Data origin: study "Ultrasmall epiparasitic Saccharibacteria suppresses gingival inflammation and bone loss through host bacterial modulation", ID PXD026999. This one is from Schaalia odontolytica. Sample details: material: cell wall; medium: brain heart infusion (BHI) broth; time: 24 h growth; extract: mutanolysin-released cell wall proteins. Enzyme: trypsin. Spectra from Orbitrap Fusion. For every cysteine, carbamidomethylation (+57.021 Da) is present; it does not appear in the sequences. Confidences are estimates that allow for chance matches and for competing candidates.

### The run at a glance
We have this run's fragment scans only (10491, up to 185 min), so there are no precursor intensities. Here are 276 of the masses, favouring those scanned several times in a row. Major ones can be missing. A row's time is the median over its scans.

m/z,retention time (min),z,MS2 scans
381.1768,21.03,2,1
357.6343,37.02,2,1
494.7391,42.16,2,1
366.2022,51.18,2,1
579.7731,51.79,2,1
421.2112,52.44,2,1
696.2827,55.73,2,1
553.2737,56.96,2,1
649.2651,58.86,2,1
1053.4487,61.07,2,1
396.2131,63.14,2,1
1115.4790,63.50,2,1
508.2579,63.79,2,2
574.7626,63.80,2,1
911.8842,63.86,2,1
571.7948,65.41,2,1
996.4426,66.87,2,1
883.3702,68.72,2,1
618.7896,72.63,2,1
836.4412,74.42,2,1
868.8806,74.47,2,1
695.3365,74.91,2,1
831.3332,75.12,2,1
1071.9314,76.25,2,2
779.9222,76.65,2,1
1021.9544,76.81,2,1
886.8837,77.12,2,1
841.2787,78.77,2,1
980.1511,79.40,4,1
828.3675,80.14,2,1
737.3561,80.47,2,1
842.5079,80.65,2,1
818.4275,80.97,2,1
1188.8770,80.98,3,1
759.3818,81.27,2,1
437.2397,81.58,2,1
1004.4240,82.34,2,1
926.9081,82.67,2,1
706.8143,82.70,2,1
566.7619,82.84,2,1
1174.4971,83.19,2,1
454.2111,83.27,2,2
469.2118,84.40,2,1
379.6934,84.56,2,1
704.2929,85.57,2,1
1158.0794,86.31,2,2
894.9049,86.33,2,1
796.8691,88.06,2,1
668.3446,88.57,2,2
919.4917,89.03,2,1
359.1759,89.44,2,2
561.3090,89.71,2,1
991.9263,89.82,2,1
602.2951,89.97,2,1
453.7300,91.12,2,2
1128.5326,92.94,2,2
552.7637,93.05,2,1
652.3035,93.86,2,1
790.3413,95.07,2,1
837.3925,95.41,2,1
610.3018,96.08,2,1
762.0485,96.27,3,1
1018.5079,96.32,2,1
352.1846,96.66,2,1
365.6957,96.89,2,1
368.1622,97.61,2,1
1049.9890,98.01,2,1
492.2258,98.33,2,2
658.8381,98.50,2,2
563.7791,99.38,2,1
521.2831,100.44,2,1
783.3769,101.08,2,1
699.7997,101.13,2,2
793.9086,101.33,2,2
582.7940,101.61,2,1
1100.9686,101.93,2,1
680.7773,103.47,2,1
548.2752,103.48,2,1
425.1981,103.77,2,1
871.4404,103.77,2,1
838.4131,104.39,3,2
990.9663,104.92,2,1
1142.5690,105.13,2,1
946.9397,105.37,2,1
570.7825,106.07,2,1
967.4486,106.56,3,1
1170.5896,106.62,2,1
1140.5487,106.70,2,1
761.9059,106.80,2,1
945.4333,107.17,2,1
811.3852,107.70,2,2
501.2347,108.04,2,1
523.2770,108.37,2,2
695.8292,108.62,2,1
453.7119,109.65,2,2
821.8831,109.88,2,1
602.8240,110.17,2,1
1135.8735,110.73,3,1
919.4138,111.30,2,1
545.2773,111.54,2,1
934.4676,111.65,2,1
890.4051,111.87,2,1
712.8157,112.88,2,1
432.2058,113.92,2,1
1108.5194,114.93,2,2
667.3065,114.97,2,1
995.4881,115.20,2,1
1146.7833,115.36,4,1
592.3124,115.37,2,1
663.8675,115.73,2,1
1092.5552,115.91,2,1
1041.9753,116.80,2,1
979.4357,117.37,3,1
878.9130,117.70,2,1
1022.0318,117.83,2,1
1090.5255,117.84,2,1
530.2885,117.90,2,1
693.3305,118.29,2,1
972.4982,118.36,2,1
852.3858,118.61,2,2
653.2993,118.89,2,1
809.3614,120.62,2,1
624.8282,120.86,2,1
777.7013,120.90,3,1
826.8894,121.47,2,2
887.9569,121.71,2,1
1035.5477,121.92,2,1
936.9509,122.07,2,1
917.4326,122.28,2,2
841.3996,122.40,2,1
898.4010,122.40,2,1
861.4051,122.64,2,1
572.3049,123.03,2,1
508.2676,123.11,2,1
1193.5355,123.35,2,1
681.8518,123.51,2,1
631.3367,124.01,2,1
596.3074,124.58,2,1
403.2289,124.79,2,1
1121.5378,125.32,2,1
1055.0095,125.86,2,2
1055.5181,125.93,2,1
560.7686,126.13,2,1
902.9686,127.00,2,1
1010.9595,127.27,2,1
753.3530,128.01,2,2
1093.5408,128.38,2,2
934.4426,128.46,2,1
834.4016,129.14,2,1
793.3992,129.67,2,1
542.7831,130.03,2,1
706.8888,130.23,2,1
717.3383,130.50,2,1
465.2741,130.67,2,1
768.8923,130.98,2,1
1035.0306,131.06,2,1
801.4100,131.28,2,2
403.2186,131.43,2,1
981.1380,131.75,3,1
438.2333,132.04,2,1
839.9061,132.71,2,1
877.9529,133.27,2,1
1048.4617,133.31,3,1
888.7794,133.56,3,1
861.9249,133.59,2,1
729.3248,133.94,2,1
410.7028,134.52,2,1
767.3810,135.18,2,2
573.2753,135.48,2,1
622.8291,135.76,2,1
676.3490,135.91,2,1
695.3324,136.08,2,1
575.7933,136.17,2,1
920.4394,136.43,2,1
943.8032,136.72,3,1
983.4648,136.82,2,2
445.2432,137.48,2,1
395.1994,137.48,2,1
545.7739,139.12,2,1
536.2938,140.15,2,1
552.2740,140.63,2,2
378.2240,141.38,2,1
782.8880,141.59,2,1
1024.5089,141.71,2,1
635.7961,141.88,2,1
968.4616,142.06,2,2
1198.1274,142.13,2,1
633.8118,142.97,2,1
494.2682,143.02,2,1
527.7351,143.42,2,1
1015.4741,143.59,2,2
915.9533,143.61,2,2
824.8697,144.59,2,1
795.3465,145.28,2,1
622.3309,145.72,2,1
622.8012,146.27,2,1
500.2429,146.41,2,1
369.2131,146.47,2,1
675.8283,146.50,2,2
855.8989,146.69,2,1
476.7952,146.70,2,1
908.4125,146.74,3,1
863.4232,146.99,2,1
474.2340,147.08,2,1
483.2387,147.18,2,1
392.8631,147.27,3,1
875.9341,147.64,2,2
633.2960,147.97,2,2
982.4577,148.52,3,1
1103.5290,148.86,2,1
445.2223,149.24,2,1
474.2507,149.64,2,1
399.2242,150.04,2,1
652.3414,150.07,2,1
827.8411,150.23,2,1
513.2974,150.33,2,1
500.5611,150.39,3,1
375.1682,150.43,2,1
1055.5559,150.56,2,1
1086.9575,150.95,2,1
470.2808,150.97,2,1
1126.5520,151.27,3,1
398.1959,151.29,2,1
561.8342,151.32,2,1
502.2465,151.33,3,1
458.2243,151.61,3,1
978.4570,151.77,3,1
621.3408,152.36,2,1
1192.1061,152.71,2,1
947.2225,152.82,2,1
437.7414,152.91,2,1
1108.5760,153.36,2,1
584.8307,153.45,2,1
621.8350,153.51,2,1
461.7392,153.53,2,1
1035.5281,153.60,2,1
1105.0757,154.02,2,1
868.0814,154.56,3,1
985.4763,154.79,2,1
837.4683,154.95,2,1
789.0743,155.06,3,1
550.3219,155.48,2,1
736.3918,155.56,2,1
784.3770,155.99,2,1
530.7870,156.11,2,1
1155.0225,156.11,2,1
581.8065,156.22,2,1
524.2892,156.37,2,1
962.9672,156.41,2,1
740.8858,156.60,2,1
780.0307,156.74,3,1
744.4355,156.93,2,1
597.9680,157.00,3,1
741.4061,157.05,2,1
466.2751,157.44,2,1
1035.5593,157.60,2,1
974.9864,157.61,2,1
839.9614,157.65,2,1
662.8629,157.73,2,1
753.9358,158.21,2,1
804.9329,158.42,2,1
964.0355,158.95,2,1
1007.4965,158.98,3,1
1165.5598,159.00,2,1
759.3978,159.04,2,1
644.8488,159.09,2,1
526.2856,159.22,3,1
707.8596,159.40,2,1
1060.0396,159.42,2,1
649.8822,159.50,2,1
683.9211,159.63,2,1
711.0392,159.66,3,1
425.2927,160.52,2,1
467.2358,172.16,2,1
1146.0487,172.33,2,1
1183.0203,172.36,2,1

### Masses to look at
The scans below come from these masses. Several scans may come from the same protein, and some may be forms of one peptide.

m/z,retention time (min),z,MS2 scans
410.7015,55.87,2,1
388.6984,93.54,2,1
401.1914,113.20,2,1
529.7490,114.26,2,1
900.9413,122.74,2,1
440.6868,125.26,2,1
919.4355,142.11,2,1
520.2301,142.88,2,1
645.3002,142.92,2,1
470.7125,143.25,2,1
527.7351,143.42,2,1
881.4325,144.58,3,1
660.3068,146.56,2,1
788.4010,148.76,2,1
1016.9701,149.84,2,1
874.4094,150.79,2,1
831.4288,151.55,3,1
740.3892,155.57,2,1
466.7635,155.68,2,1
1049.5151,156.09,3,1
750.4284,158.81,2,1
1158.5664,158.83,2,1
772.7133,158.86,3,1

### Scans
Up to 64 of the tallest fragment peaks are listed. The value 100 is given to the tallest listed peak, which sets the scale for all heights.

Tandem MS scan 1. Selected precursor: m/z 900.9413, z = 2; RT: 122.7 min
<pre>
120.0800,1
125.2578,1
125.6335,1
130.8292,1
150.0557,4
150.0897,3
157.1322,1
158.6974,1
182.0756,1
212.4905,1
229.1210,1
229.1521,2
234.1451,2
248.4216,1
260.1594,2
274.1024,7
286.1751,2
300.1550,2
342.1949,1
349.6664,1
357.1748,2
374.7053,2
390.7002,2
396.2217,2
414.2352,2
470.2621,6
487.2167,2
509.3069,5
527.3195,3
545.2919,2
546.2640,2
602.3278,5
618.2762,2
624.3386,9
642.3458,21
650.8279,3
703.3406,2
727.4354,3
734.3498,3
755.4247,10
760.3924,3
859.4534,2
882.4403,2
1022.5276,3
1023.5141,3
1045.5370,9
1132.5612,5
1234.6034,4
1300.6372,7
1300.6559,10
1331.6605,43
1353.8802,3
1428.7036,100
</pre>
Assignments: 234.15 [y2], 859.45 [y8], 1022.53 [y9], 1234.60 [y11], 1331.66 [y12], 1428.70 [y13], 274.10 [b3], 229.12 [EV internal], 286.18 [VVS internal]
Candidates, best first:
- SGEVPPPDYPNSEVVSK | medium, 75%
Protein: Collagen-binding protein (APY09_03365, A0A0V8RZB3), if the peptide is right

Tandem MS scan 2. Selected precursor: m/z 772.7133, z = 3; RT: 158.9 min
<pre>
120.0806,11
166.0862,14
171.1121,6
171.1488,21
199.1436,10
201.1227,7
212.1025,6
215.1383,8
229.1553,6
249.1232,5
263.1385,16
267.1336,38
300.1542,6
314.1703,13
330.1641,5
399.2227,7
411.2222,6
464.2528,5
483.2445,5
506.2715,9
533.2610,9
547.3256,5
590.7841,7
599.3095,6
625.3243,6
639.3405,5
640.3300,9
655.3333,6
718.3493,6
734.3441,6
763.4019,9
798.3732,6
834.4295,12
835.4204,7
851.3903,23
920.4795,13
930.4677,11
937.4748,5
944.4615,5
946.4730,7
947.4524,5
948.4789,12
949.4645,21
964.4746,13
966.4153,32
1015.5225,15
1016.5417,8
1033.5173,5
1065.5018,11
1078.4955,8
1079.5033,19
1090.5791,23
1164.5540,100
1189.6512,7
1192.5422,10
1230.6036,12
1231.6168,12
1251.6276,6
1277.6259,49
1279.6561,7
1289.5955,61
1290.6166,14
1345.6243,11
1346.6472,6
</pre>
Assignments: 547.33 [y4], 763.40 [y6], 834.43 [y7], 949.46 [y8], 1078.50 [y9], 1192.54 [y10], 1289.60 [y11], 171.11 [b2], 399.22 [b4]
Candidates, best first:
- AVLDVAESIEPNEDASEWTIK | fairly high, 90%
Protein: ABC transporter substrate-binding protein (APY09_03500, A0A0V8RZI8)

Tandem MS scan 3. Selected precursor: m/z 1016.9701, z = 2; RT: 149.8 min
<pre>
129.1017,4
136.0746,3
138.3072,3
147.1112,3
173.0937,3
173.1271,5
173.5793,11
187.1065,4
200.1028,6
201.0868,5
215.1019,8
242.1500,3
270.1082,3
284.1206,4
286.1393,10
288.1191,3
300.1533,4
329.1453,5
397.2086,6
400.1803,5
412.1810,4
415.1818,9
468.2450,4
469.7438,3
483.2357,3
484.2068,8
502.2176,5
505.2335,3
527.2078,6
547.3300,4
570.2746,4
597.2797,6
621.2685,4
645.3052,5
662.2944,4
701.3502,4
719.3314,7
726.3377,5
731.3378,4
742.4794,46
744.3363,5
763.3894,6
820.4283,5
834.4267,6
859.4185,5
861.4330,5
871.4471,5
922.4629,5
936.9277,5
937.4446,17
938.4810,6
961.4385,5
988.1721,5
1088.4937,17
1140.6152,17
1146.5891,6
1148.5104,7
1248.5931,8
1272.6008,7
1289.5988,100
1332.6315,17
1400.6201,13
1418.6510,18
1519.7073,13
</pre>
Compared with scan 2, this peptide measures about 283.19 Da lighter. Shared peaks include scan 2's y4, y6, y7 and y11.
Assignments: 147.11 [y1], 547.33 [y4], 763.39 [y6], 834.43 [y7], 1289.60 [y11], 645.31 [y11++], 1418.65 [y12], 215.10 [b2], 286.14 [b3], 415.18 [b4], 502.22 [b5], 744.34 [b7], 129.10 [y1-H2O], 1400.62 [y12-H2O], 484.21 [b5-H2O], 597.28 [b6-H2O], 726.34 [b7-H2O], 937.44 [b9-H2O], 187.11 [a2], 173.09 [AE-CO internal], 201.09 [AE internal], 270.11 [AES-H2O internal], 288.12 [AES internal], 300.15 [VAE internal], 527.21 [PNEDA internal]
Candidates, best first:
- DVAESIEPNEDASEWTIK | high, 99%
Protein: ABC transporter substrate-binding protein (APY09_03500, A0A0V8RZI8)

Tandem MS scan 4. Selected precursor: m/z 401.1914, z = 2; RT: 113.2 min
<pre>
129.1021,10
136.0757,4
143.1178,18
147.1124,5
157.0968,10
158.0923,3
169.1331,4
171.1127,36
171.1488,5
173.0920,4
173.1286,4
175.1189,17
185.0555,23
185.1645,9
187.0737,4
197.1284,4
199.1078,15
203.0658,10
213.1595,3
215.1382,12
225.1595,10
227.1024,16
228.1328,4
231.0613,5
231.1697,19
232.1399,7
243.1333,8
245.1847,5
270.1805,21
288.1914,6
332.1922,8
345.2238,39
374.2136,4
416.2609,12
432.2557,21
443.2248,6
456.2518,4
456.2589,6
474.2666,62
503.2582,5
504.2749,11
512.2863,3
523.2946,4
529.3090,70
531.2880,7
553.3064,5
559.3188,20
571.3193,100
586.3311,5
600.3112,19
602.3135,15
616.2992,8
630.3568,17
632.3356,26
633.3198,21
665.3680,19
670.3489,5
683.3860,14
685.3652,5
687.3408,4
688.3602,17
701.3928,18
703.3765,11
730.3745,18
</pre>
Assignments: 175.12 [y1], 232.14 [y2], 345.22 [y3], 474.27 [y4], 571.32 [y5], 231.06 [b2], 158.09 [y1-NH3], 456.26 [y4-H2O], 553.31 [y5-H2O], 203.07 [a2]
Candidates, best first:
- DDPELGR | high, 98%
Protein: Glycogen synthase (APY09_08315, A0A0V8RR72)

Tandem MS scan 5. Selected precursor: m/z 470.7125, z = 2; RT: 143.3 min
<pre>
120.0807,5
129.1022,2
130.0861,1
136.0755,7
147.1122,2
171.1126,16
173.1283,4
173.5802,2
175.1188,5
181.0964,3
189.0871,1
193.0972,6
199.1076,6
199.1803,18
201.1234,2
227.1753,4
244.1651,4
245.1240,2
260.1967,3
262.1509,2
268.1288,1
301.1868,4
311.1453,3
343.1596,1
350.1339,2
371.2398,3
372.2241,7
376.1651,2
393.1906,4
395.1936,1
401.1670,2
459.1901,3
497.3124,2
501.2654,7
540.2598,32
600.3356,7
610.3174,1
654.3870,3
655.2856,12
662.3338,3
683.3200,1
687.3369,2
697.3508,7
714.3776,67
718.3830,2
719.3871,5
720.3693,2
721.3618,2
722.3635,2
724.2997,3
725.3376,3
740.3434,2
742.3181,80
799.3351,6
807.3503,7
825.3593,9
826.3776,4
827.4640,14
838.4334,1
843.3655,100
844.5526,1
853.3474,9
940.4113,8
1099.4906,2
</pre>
Assignments: 175.12 [y1], 262.15 [y2], 393.19 [y3], 540.26 [y4], 655.29 [y5], 742.32 [y6], 843.37 [y7], 199.11 [b2], 401.17 [b4], 245.12 [y2-NH3], 376.17 [y3-NH3], 825.36 [y7-H2O], 181.10 [b2-H2O], 268.13 [b3-H2O], 171.11 [a2], 189.09 [TS internal], 350.13 [SDF internal], 120.08 [imm F]
Candidates, best first:
- PTSDFMSR | high, 99%
Protein: ABC transporter substrate-binding protein (APY09_03500, A0A0V8RZI8)

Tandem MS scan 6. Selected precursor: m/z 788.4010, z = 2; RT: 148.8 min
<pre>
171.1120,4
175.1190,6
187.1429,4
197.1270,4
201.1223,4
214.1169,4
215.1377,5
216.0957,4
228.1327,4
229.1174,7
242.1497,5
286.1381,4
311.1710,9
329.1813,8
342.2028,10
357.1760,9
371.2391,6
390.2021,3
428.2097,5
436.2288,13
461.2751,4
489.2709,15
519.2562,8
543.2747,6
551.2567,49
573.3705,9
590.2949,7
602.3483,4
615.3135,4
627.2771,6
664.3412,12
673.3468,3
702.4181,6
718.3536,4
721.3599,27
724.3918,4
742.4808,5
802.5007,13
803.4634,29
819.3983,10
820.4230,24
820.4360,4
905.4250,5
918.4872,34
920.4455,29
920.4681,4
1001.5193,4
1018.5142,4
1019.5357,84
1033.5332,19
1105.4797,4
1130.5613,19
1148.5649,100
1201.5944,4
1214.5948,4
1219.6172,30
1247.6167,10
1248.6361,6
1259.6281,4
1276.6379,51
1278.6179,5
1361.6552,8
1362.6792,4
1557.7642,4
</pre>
Assignments: 519.26 [y4], 590.29 [y5], 718.35 [y6], 819.40 [y7], 920.45 [y8], 1033.53 [y9], 1148.56 [y10], 1247.62 [y11], 1361.66 [y12], 215.14 [b2], 329.18 [b3], 543.27 [b5], 1130.56 [y10-H2O], 615.31 [y11-H2O++], 197.13 [b2-H2O], 311.17 [b3-H2O], 187.14 [a2]
Candidates, best first:
- LTNVDLTTQAGWEK | high, 99%
Protein: Collagen-binding protein (APY09_03365, A0A0V8RZB3)

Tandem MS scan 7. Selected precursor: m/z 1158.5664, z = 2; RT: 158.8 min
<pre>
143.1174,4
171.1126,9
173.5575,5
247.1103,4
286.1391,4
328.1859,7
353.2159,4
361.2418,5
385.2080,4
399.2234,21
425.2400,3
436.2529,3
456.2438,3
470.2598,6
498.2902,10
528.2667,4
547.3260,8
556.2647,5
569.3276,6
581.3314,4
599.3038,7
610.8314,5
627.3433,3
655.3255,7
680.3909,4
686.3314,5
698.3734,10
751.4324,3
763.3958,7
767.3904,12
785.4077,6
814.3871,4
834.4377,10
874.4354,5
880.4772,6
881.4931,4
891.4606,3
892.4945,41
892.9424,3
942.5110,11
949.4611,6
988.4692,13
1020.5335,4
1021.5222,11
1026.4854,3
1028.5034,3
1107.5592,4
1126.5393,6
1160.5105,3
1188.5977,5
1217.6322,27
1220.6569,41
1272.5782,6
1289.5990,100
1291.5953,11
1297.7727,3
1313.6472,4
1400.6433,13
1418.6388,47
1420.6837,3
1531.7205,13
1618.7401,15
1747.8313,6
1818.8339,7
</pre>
Same neutral mass as scan 2, at another charge and at about the same time. Shared peaks include that scan's b2, b4, y4, y6, y7, y8 and y11.
Assignments: 361.24 [y3], 547.33 [y4], 763.40 [y6], 834.44 [y7], 949.46 [y8], 1289.60 [y11], 1418.64 [y12], 1531.72 [y13], 1618.74 [y14], 1818.83 [y16], 171.11 [b2], 399.22 [b4], 498.29 [b5], 569.33 [b6], 698.37 [b7], 785.41 [b8], 1272.58 [y11-NH3], 1400.64 [y12-H2O], 767.39 [b8-H2O], 880.48 [b9-H2O], 143.12 [a2], 286.14 [DVA internal], 328.19 [VLD internal]
Candidates, best first:
- AVLDVAESIEPNEDASEWTIK | high, 99%
Protein: ABC transporter substrate-binding protein (APY09_03500, A0A0V8RZI8)

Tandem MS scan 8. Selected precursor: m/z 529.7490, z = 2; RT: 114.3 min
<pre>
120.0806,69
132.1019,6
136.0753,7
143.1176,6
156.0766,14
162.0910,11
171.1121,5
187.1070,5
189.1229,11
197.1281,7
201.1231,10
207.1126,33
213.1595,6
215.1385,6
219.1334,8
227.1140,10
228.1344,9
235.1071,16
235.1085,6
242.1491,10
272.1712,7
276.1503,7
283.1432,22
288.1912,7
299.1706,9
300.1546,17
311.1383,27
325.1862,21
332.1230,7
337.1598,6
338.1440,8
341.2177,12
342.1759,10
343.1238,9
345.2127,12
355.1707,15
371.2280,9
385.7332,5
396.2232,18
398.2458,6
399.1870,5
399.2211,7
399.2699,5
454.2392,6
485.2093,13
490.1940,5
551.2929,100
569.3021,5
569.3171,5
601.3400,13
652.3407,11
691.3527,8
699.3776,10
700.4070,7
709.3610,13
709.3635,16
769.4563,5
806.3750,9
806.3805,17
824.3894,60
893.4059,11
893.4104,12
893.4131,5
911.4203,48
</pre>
Assignments: 156.08 [y1], 227.11 [y2], 355.17 [y3], 454.24 [y4], 551.29 [y5], 276.15 [y5++], 652.34 [y6], 709.36 [y7], 824.39 [y8], 911.42 [y9], 235.11 [b2], 337.16 [y3-H2O], 338.14 [y3-NH3], 691.35 [y7-H2O], 806.38 [y8-H2O], 893.41 [y9-H2O], 332.12 [b3-H2O], 490.19 [b5-H2O], 207.11 [a2], 197.13 [PV internal], 228.13 [VQ internal], 299.17 [VQA internal], 325.19 [PVQ internal], 396.22 [PVQA internal], 120.08 [imm F]
Candidates, best first:
- FSDGTPVQAH | high, 99%
Protein: ABC transporter substrate-binding protein (APY09_03500, A0A0V8RZI8)

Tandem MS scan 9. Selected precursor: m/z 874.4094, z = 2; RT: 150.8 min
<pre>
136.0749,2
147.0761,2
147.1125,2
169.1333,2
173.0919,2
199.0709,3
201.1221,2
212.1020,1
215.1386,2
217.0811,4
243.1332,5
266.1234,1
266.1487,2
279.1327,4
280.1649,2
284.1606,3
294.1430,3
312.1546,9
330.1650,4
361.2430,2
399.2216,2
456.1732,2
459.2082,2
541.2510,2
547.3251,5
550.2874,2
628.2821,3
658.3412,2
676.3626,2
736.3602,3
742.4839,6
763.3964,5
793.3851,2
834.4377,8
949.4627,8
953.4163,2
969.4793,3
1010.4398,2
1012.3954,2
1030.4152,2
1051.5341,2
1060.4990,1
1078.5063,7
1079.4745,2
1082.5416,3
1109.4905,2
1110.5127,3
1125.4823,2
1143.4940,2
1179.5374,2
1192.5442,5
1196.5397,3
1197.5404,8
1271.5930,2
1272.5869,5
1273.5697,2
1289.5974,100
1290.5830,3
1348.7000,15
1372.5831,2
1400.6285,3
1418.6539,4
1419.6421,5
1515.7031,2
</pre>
Compared with scan 3, the neutral mass is about 285.12 Da lighter. Recurring here: that scan's y1, y4, y6, y7, y11 and y12. Moved by the same mass: scan 3's b7 to 459.21 (b4 here).
Assignments: 147.11 [y1], 361.24 [y3], 547.33 [y4], 676.36 [y5], 763.40 [y6], 834.44 [y7], 949.46 [y8], 1078.51 [y9], 1192.54 [y10], 1289.60 [y11], 1418.65 [y12], 217.08 [b2], 330.17 [b3], 459.21 [b4], 1060.50 [y9-H2O], 1271.59 [y11-H2O], 1400.63 [y12-H2O], 199.07 [b2-H2O], 312.15 [b3-H2O], 201.12 [SI internal], 212.10 [PN internal], 215.14 [TI internal], 243.13 [IE internal], 456.17 [PNED internal]
Candidates, best first:
- ESIEPNEDASEWTIK | high, 99%
Protein: ABC transporter substrate-binding protein (APY09_03500, A0A0V8RZI8)

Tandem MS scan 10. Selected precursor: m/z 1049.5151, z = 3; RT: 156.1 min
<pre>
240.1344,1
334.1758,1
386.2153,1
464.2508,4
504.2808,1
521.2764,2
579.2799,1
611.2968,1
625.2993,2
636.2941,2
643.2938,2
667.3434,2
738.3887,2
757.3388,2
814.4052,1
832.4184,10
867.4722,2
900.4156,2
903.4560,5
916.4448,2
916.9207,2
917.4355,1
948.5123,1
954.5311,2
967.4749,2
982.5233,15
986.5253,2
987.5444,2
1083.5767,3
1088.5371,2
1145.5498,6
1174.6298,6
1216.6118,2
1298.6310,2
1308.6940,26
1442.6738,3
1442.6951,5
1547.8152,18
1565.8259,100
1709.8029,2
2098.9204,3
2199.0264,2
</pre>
Assignments: 464.25 [y4], 579.28 [y5], 636.29 [y6], 832.42 [y8], 903.46 [y9], 1088.54 [y11], 1145.55 [y12], 1216.61 [y13], 1442.70 [y15], 2199.03 [y22], 334.18 [b3], 504.28 [b5], 667.34 [b6], 738.39 [b7], 948.51 [b9]
Candidates, best first:
- LGYVAYAPLPDSTLENPEAGGQAPVGN(deam)GPYK | fairly high, 90%
Protein: ABC transporter substrate-binding protein (APY09_03500, A0A0V8RZI8)

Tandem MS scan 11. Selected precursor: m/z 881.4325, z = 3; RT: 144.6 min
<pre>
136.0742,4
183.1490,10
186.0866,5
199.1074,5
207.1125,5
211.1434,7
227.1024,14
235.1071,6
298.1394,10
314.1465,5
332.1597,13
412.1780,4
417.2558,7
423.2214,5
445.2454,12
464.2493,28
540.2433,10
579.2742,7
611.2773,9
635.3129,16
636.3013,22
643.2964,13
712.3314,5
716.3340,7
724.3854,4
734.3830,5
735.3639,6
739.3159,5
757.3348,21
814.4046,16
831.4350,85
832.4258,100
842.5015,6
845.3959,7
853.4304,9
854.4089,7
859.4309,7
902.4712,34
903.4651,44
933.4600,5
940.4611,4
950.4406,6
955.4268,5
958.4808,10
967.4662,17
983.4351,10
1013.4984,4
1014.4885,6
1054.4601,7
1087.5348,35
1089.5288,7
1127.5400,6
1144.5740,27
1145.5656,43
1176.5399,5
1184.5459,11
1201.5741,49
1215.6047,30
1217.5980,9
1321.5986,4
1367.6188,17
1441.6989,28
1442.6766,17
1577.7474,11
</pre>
Assignments: 464.25 [y4], 635.31 [y6], 734.38 [y7], 831.44 [y8], 902.47 [y9], 1144.57 [y12], 1215.60 [y13], 1441.70 [y15], 235.11 [b2], 332.16 [b3], 445.25 [b4], 845.40 [b8], 958.48 [b9], 1087.53 [b10], 1201.57 [b11], 814.40 [y8-NH3], 1013.50 [y10-NH3], 1127.54 [y12-NH3], 314.15 [b3-H2O], 1184.55 [b11-NH3], 207.11 [a2], 183.15 [PL-CO internal], 186.09 [GQ internal], 199.11 [PE-CO internal], 211.14 [PL internal], 227.10 [PE internal], 298.14 [PEA internal], 423.22 [PLPD internal], 540.24 [PEAGGQ internal], 643.30 [PDSTLE internal], 136.07 [imm Y]
Candidates, best first:
- YAPLPDSTLENPEAGGQAPVGNGPYK | high, 99%
Protein: ABC transporter substrate-binding protein (APY09_03500, A0A0V8RZI8)

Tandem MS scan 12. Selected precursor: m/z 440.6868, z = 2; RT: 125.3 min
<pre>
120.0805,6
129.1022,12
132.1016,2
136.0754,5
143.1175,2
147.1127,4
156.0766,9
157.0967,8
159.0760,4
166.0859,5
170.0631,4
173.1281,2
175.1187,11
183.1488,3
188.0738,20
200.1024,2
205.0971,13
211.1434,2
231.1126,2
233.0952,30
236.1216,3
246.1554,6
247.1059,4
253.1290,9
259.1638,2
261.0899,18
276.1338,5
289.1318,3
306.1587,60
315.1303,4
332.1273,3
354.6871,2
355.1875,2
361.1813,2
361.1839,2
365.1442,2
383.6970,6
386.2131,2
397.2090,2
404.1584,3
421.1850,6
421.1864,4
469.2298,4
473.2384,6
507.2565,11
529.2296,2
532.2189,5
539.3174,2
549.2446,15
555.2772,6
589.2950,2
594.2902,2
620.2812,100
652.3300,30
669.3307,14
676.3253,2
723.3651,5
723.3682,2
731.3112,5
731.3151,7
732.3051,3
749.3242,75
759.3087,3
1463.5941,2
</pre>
Assignments: 175.12 [y1], 306.16 [y2], 421.19 [y3], 549.24 [y4], 620.28 [y5], 749.32 [y6], 261.09 [b2], 332.13 [b3], 289.13 [y2-NH3], 404.16 [y3-NH3], 532.22 [y4-NH3], 731.32 [y6-H2O], 233.10 [a2], 200.10 [AQ internal], 315.13 [AQD internal]
Candidates, best first:
- MEAQDMR | high, 99%
Protein: NDP-hexose 4-ketoreductase (CYJ22_02020, A0A2I1I2D4)

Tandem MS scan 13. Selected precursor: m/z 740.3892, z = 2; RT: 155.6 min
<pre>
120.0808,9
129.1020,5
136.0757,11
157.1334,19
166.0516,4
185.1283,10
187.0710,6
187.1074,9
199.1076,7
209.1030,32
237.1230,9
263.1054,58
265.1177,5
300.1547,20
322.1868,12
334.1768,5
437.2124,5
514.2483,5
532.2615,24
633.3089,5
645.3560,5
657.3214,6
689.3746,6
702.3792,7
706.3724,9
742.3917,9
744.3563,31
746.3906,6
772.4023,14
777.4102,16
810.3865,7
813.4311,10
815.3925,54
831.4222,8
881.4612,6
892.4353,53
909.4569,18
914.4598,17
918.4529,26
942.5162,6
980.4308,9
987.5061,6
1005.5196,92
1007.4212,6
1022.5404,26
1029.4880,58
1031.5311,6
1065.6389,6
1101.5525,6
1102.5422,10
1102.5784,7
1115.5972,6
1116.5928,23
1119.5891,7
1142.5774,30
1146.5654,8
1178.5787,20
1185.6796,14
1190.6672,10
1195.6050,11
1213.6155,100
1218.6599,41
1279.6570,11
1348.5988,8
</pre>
Assignments: 532.26 [y5], 645.36 [y6], 742.39 [y7], 813.43 [y8], 334.18 [b3], 514.25 [y5-H2O], 1142.58 [b11-H2O], 136.08 [imm Y]
Candidates, best first:
- LGYVAYAPLPDSTL | medium, 75%
Protein: ABC transporter substrate-binding protein (APY09_03500, A0A0V8RZI8), if the peptide is right

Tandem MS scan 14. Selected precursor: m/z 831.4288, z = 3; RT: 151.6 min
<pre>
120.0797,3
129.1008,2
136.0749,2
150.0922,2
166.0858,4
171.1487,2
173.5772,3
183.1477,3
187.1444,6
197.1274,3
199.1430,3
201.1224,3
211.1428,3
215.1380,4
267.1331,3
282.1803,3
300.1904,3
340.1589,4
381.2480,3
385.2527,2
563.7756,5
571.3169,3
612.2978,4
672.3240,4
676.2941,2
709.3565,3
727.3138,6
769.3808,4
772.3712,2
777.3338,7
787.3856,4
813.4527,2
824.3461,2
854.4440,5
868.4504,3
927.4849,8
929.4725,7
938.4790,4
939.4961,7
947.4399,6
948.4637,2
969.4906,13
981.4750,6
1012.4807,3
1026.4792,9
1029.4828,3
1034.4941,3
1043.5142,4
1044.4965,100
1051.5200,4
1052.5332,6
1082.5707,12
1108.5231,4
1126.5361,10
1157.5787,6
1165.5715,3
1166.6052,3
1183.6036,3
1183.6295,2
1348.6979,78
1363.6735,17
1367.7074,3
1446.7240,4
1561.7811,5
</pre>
Assignments: 676.29 [y7], 777.33 [y8], 947.44 [y10], 1044.50 [y11], 1157.58 [y12], 1367.71 [y14], 199.14 [b2], 300.19 [b3], 129.10 [y1-H2O], 1026.48 [y11-H2O], 981.48 [y20-H2O++], 282.18 [b3-H2O], 381.25 [b4-H2O], 769.38 [b8-NH3], 1108.52 [b11-NH3], 171.15 [a2], 340.16 [PQN internal], 612.30 [PGLTNE internal]
Candidates, best first:
- VVTVNGSEPQNPLLPGLTNEN(deam)GGGK | medium, 65%
- VVTVNGSEPQNPLLPGLTN(deam)ENGGGK | very low, 15%
Protein: ABC transporter substrate-binding protein (APY09_03500, A0A0V8RZI8), if the peptide is right

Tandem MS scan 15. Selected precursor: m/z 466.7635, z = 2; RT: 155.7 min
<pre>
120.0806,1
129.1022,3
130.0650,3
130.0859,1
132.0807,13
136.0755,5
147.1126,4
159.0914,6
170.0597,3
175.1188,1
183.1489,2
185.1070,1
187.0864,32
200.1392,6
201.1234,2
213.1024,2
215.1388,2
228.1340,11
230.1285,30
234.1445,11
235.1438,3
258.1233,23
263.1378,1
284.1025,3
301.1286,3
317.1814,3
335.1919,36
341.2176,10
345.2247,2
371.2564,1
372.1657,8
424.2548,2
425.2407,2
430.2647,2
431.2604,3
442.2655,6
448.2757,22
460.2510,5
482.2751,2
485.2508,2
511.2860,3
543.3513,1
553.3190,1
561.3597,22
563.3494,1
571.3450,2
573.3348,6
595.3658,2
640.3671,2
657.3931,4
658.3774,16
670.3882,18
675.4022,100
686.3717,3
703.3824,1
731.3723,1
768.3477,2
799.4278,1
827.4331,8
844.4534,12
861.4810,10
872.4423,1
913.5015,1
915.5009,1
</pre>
Assignments: 147.11 [y1], 234.14 [y2], 335.19 [y3], 448.28 [y4], 561.36 [y5], 675.40 [y6], 861.48 [y7], 258.12 [b2], 372.17 [b3], 485.25 [b4], 129.10 [y1-H2O], 130.09 [y1-NH3], 317.18 [y3-H2O], 430.26 [y4-H2O], 543.35 [y5-H2O], 657.39 [y6-H2O], 658.38 [y6-NH3], 844.45 [y7-NH3], 230.13 [a2], 200.14 [NL-CO internal], 215.14 [IT internal], 228.13 [NL internal], 301.13 [WN internal], 341.22 [NLI internal], 442.27 [NLIT internal], 159.09 [imm W]
Candidates, best first:
- AWNLITSK | high, 99%
Protein: ABC transporter substrate-binding protein (APY09_03500, A0A0V8RZI8)

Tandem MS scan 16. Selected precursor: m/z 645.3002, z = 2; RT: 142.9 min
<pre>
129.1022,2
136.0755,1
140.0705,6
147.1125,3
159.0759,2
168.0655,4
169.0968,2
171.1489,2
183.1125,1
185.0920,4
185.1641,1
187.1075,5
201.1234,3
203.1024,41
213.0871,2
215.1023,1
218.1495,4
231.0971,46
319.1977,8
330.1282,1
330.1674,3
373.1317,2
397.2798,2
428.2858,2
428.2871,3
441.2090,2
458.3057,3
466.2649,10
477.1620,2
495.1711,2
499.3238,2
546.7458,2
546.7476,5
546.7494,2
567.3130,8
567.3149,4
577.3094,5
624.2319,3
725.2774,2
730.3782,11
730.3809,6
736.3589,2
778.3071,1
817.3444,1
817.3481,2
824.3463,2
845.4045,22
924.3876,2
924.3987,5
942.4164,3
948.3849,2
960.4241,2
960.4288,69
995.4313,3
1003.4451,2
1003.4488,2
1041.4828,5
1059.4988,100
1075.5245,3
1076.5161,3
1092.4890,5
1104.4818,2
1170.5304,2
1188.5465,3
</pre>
Assignments: 147.11 [y1], 218.15 [y2], 319.20 [y3], 466.26 [y4], 567.31 [y5], 730.38 [y6], 845.40 [y7], 960.43 [y8], 1059.50 [y9], 1188.55 [y10], 231.10 [b2], 330.17 [b3], 129.10 [y1-H2O], 201.12 [y2-NH3], 942.42 [y8-H2O], 1041.48 [y9-H2O], 1170.53 [y10-H2O], 213.09 [b2-H2O], 203.10 [a2], 187.11 [VD-CO internal], 215.10 [VD internal], 330.13 [VDD internal], 495.17 [DDYT internal], 136.08 [imm Y]
Candidates, best first:
- TEVDDYTFTAK | high, 99%
Protein: ABC transporter substrate-binding protein (APY09_03500, A0A0V8RZI8)

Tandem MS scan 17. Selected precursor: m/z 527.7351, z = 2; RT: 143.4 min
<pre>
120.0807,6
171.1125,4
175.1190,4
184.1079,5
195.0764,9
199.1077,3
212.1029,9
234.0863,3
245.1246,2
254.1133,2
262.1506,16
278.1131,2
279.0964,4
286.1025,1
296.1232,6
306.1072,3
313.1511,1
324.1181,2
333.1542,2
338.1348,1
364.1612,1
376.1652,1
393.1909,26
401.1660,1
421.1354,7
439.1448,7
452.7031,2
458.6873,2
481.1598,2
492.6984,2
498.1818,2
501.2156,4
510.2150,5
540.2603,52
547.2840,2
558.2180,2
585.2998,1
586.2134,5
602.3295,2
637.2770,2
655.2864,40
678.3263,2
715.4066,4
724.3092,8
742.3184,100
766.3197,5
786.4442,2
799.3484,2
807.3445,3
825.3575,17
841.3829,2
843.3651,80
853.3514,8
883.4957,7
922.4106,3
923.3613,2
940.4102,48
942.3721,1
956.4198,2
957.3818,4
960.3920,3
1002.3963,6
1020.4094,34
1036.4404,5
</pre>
Against scan 5, the neutral mass is about 114.05 Da heavier. Shared peaks include that scan's y1, y2, y3, y4, y5, y6 and y7. Shifted by that mass: scan 5's b2 to 313.15 (b3 here).
Assignments: 175.12 [y1], 262.15 [y2], 393.19 [y3], 540.26 [y4], 655.29 [y5], 742.32 [y6], 843.37 [y7], 940.41 [y8], 212.10 [b2], 313.15 [b3], 245.12 [y2-NH3], 376.17 [y3-NH3], 637.28 [y5-H2O], 724.31 [y6-H2O], 825.36 [y7-H2O], 922.41 [y8-H2O], 195.08 [b2-NH3], 296.12 [b3-NH3], 498.18 [b5-NH3], 184.11 [a2], 171.11 [PT-CO internal], 199.11 [PT internal], 401.17 [PTSD internal], 120.08 [imm F]
Candidates, best first:
- NPTSDFMSR | high, 99%
Protein: ABC transporter substrate-binding protein (APY09_03500, A0A0V8RZI8)

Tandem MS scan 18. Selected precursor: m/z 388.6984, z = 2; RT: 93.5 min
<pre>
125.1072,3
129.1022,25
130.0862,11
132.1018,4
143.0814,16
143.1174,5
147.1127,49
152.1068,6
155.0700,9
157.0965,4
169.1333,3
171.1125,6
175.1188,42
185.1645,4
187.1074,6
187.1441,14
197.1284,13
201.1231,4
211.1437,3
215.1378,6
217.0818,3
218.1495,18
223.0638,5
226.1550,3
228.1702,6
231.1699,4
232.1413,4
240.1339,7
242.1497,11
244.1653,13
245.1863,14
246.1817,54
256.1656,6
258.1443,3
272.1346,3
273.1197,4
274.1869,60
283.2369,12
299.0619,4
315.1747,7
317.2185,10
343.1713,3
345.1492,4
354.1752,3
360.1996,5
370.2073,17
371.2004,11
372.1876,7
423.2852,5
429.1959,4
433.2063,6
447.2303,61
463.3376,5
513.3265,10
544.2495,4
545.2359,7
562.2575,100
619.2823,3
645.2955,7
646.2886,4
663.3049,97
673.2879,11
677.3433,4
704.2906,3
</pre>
Assignments: 175.12 [y1], 232.14 [y2], 360.20 [y3], 447.23 [y4], 562.26 [y5], 663.30 [y6], 215.14 [b2], 343.17 [y3-NH3], 544.25 [y5-H2O], 545.24 [y5-NH3], 273.12 [y5-NH3++], 645.30 [y6-H2O], 197.13 [b2-H2O], 187.14 [a2], 217.08 [TD internal]
Candidates, best first:
- LTDSQGR | high, 99%
Protein: NDP-hexose 4-ketoreductase (CYJ22_02020, A0A2I1I2D4)

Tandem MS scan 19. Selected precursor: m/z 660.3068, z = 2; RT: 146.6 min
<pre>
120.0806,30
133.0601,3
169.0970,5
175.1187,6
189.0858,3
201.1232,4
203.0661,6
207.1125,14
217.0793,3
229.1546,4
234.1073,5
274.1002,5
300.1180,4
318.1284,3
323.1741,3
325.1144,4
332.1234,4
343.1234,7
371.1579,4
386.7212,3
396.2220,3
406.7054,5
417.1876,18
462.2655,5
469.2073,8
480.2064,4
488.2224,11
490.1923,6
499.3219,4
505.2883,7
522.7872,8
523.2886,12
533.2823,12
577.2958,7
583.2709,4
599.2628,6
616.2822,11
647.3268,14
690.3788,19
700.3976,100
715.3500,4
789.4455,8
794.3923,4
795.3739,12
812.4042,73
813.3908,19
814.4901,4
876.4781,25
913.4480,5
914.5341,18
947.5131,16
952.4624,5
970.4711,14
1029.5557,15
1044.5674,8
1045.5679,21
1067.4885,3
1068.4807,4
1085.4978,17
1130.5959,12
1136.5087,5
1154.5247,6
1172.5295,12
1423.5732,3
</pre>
Relative to scan 8, the neutral mass is about 261.12 Da heavier. Moved by the same mass: that scan's y1 to 417.19 (y3 here), y2 to 488.22 (y4 here), y3 to 616.28 (y5 here), y4 to 715.35 (y6 here), y5 to 812.40 (y7 here).
Assignments: 417.19 [y3], 488.22 [y4], 616.28 [y5], 715.35 [y6], 812.40 [y7], 406.71 [y7++], 913.45 [y8], 970.47 [y9], 1085.50 [y10], 1172.53 [y11], 1154.52 [b11], 795.37 [y7-NH3], 952.46 [y9-H2O], 1067.49 [y10-H2O], 1068.48 [y10-NH3], 332.12 [b3-H2O], 490.19 [b5-H2O], 1136.51 [b11-H2O], 207.11 [a2], 274.10 [DGT internal], 371.16 [DGTP internal], 396.22 [PVQA internal], 533.28 [PVQAH internal], 647.33 [PVQAHN internal], 120.08 [imm F]
Candidates, best first:
- FSDGTPVQAHNF | high, 99%
Protein: ABC transporter substrate-binding protein (APY09_03500, A0A0V8RZI8)

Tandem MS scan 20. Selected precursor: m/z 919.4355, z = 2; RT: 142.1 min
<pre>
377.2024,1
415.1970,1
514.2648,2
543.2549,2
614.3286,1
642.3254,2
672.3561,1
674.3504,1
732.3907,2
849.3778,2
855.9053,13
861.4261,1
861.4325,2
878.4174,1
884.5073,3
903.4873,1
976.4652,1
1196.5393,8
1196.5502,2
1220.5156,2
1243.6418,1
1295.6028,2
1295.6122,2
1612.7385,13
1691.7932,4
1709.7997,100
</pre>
Assignments: 377.20 [y3], 732.39 [y7], 861.43 [y8], 976.47 [y9], 1196.54 [y11], 1295.61 [y12], 1612.74 [y15], 1709.80 [y16], 543.25 [b6], 642.33 [b7], 1220.52 [b13], 1691.79 [y16-H2O], 614.33 [a7], 415.20 [PPGY internal], 514.26 [PPGYV internal]
Candidates, best first:
- GAPPGYVGYDEGGQLTEK | high, 99%
Protein: NDP-hexose 4-ketoreductase (CYJ22_02020, A0A2I1I2D4)

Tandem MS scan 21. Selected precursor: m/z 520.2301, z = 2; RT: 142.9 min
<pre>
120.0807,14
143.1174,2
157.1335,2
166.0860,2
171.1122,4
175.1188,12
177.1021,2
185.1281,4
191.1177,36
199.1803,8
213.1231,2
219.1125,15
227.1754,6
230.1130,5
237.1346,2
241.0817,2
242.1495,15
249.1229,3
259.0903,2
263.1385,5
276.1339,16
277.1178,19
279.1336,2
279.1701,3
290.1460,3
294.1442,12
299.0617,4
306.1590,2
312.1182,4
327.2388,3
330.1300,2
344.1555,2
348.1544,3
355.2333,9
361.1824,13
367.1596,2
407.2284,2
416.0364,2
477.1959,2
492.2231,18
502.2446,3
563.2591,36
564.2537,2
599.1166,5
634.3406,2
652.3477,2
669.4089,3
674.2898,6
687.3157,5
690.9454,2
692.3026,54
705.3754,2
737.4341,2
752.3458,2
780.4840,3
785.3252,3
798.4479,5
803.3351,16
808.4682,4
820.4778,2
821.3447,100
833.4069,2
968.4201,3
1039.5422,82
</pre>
Assignments: 175.12 [y1], 290.15 [y2], 361.18 [y3], 492.22 [y4], 563.26 [y5], 692.30 [y6], 821.34 [y7], 968.42 [y8], 219.11 [b2], 348.15 [b3], 477.20 [b4], 344.16 [y3-NH3], 674.29 [y6-H2O], 803.34 [y7-H2O], 191.12 [a2], 241.08 [EE-H2O internal], 249.12 [FE-CO internal], 259.09 [EE internal], 277.12 [FE internal], 312.12 [EEA-H2O internal], 330.13 [EEA internal], 120.08 [imm F]
Candidates, best first:
- AFEEAMADR | high, 99%
Protein: Glycogen synthase (APY09_08315, A0A0V8RR72)

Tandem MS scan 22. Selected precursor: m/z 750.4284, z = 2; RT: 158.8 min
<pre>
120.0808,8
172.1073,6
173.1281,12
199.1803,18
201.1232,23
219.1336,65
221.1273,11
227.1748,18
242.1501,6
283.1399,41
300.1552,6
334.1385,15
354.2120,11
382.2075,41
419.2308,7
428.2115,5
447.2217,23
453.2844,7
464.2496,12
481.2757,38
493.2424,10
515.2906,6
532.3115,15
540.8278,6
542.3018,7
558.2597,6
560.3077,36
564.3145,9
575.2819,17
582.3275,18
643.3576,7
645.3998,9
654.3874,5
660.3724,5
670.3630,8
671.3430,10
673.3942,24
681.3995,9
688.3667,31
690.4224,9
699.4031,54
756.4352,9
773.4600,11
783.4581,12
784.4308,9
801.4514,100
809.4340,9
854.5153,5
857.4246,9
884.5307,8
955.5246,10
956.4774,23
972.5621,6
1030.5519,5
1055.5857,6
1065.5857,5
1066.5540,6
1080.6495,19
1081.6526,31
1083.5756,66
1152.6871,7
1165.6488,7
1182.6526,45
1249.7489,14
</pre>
Assignments: 219.13 [y2], 699.40 [y7], 227.17 [b2], 560.31 [b5], 673.39 [b6], 801.45 [b7], 955.52 [b9], 1083.58 [b10], 1182.65 [b11], 201.12 [y2-H2O], 681.40 [y7-H2O], 542.30 [b5-H2O], 784.43 [b7-NH3], 1066.55 [b10-NH3], 199.18 [a2], 532.31 [a5], 645.40 [a6], 773.46 [a7], 1055.59 [a10], 242.15 [LQ internal], 283.14 [QPG internal], 300.16 [GEL internal], 334.14 [FGE internal], 382.21 [PGQV internal], 428.21 [GELQ internal], 447.22 [LFGE internal], 481.28 [PGQVV internal], 582.33 [PGQVVT internal], 120.08 [imm F]
Candidates, best first:
- ILFGELQPGQVVTV | high, 99%
Protein: NDP-hexose 4-ketoreductase (CYJ22_02020, A0A2I1I2D4)

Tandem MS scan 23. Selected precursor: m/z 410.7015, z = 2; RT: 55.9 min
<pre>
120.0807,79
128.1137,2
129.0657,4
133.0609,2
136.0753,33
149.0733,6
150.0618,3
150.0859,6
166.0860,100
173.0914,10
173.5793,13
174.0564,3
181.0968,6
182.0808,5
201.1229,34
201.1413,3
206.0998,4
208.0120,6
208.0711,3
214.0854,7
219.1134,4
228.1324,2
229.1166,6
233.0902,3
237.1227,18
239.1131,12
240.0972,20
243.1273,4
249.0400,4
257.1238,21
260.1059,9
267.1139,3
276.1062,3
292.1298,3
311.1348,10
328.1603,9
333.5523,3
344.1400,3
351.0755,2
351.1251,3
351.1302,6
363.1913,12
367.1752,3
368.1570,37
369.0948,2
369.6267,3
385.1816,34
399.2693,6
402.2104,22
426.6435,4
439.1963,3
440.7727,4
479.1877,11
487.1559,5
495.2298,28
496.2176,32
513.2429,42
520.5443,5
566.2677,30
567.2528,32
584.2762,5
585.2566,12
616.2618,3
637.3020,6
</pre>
Assignments: 166.09 [y1], 237.12 [y2], 257.12 [b2], 385.18 [b3], 513.24 [b4], 584.28 [b5], 219.11 [y2-H2O], 239.11 [b2-H2O], 240.10 [b2-NH3], 367.18 [b3-H2O], 368.16 [b3-NH3], 495.23 [b4-H2O], 496.22 [b4-NH3], 566.27 [b5-H2O], 567.25 [b5-NH3], 637.30 [b6-H2O], 328.16 [QQA internal], 120.08 [imm F]
Candidates, best first:
- QQQQAAF | high, 98%
Protein: ABC transporter substrate-binding protein (APY09_03500, A0A0V8RZI8)

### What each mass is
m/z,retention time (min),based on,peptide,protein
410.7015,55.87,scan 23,QQQQAAF,ABC transporter substrate-binding protein (A0A0V8RZI8)
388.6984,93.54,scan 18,LTDSQGR,NDP-hexose 4-ketoreductase (A0A2I1I2D4)
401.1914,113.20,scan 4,DDPELGR,Glycogen synthase (A0A0V8RR72)
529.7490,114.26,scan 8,FSDGTPVQAH,ABC transporter substrate-binding protein (A0A0V8RZI8)
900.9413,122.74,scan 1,SGEVPPPDYPNSEVVSK (uncertain),"Collagen-binding protein (A0A0V8RZB3), if the peptide is right"
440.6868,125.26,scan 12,MEAQDMR,NDP-hexose 4-ketoreductase (A0A2I1I2D4)
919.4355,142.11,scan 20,GAPPGYVGYDEGGQLTEK,NDP-hexose 4-ketoreductase (A0A2I1I2D4)
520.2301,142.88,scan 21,AFEEAMADR,Glycogen synthase (A0A0V8RR72)
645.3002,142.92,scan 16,TEVDDYTFTAK,ABC transporter substrate-binding protein (A0A0V8RZI8)
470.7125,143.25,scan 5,PTSDFMSR,ABC transporter substrate-binding protein (A0A0V8RZI8)
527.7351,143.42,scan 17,NPTSDFMSR,ABC transporter substrate-binding protein (A0A0V8RZI8)
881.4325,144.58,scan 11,YAPLPDSTLENPEAGGQAPVGNGPYK,ABC transporter substrate-binding protein (A0A0V8RZI8)
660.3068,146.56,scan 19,FSDGTPVQAHNF,ABC transporter substrate-binding protein (A0A0V8RZI8)
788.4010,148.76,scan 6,LTNVDLTTQAGWEK,Collagen-binding protein (A0A0V8RZB3)
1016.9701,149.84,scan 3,DVAESIEPNEDASEWTIK,ABC transporter substrate-binding protein (A0A0V8RZI8)
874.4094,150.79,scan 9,ESIEPNEDASEWTIK,ABC transporter substrate-binding protein (A0A0V8RZI8)
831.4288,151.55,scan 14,VVTVNGSEPQNPLLPGLTNEN(deam)GGGK (uncertain),"ABC transporter substrate-binding protein (A0A0V8RZI8), if the peptide is right"
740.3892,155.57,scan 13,LGYVAYAPLPDSTL (uncertain),"ABC transporter substrate-binding protein (A0A0V8RZI8), if the peptide is right"
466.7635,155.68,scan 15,AWNLITSK,ABC transporter substrate-binding protein (A0A0V8RZI8)
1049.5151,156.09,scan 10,LGYVAYAPLPDSTLENPEAGGQAPVGN(deam)GPYK,ABC transporter substrate-binding protein (A0A0V8RZI8)
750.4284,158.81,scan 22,ILFGELQPGQVVTV,NDP-hexose 4-ketoreductase (A0A2I1I2D4)
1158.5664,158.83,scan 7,AVLDVAESIEPNEDASEWTIK,ABC transporter substrate-binding protein (A0A0V8RZI8)
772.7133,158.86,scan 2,AVLDVAESIEPNEDASEWTIK,ABC transporter substrate-binding protein (A0A0V8RZI8)

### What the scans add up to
- Scans 2, 3, 5, 7, 8, 9, 10, 11, 15, 16, 17, 19 and 23: 12 peptides of ABC transporter substrate-binding protein (APY09_03500, A0A0V8RZI8). These scans cover residues 78-98, 105-116, 119-133, 152-162 and 165-204 of its 532 residues. Scans 13 and 14 may belong here too.
- Scans 4 and 21: 2 peptides of Glycogen synthase (APY09_08315, A0A0V8RR72). These scans cover residues 356-364 and 370-376 of its 407 residues.
- Scans 12, 18, 20 and 22: 4 peptides of NDP-hexose 4-ketoreductase (CYJ22_02020, A0A2I1I2D4). These scans cover residues 603-620, 654-660, 750-756 and 797-810 of its 826 residues.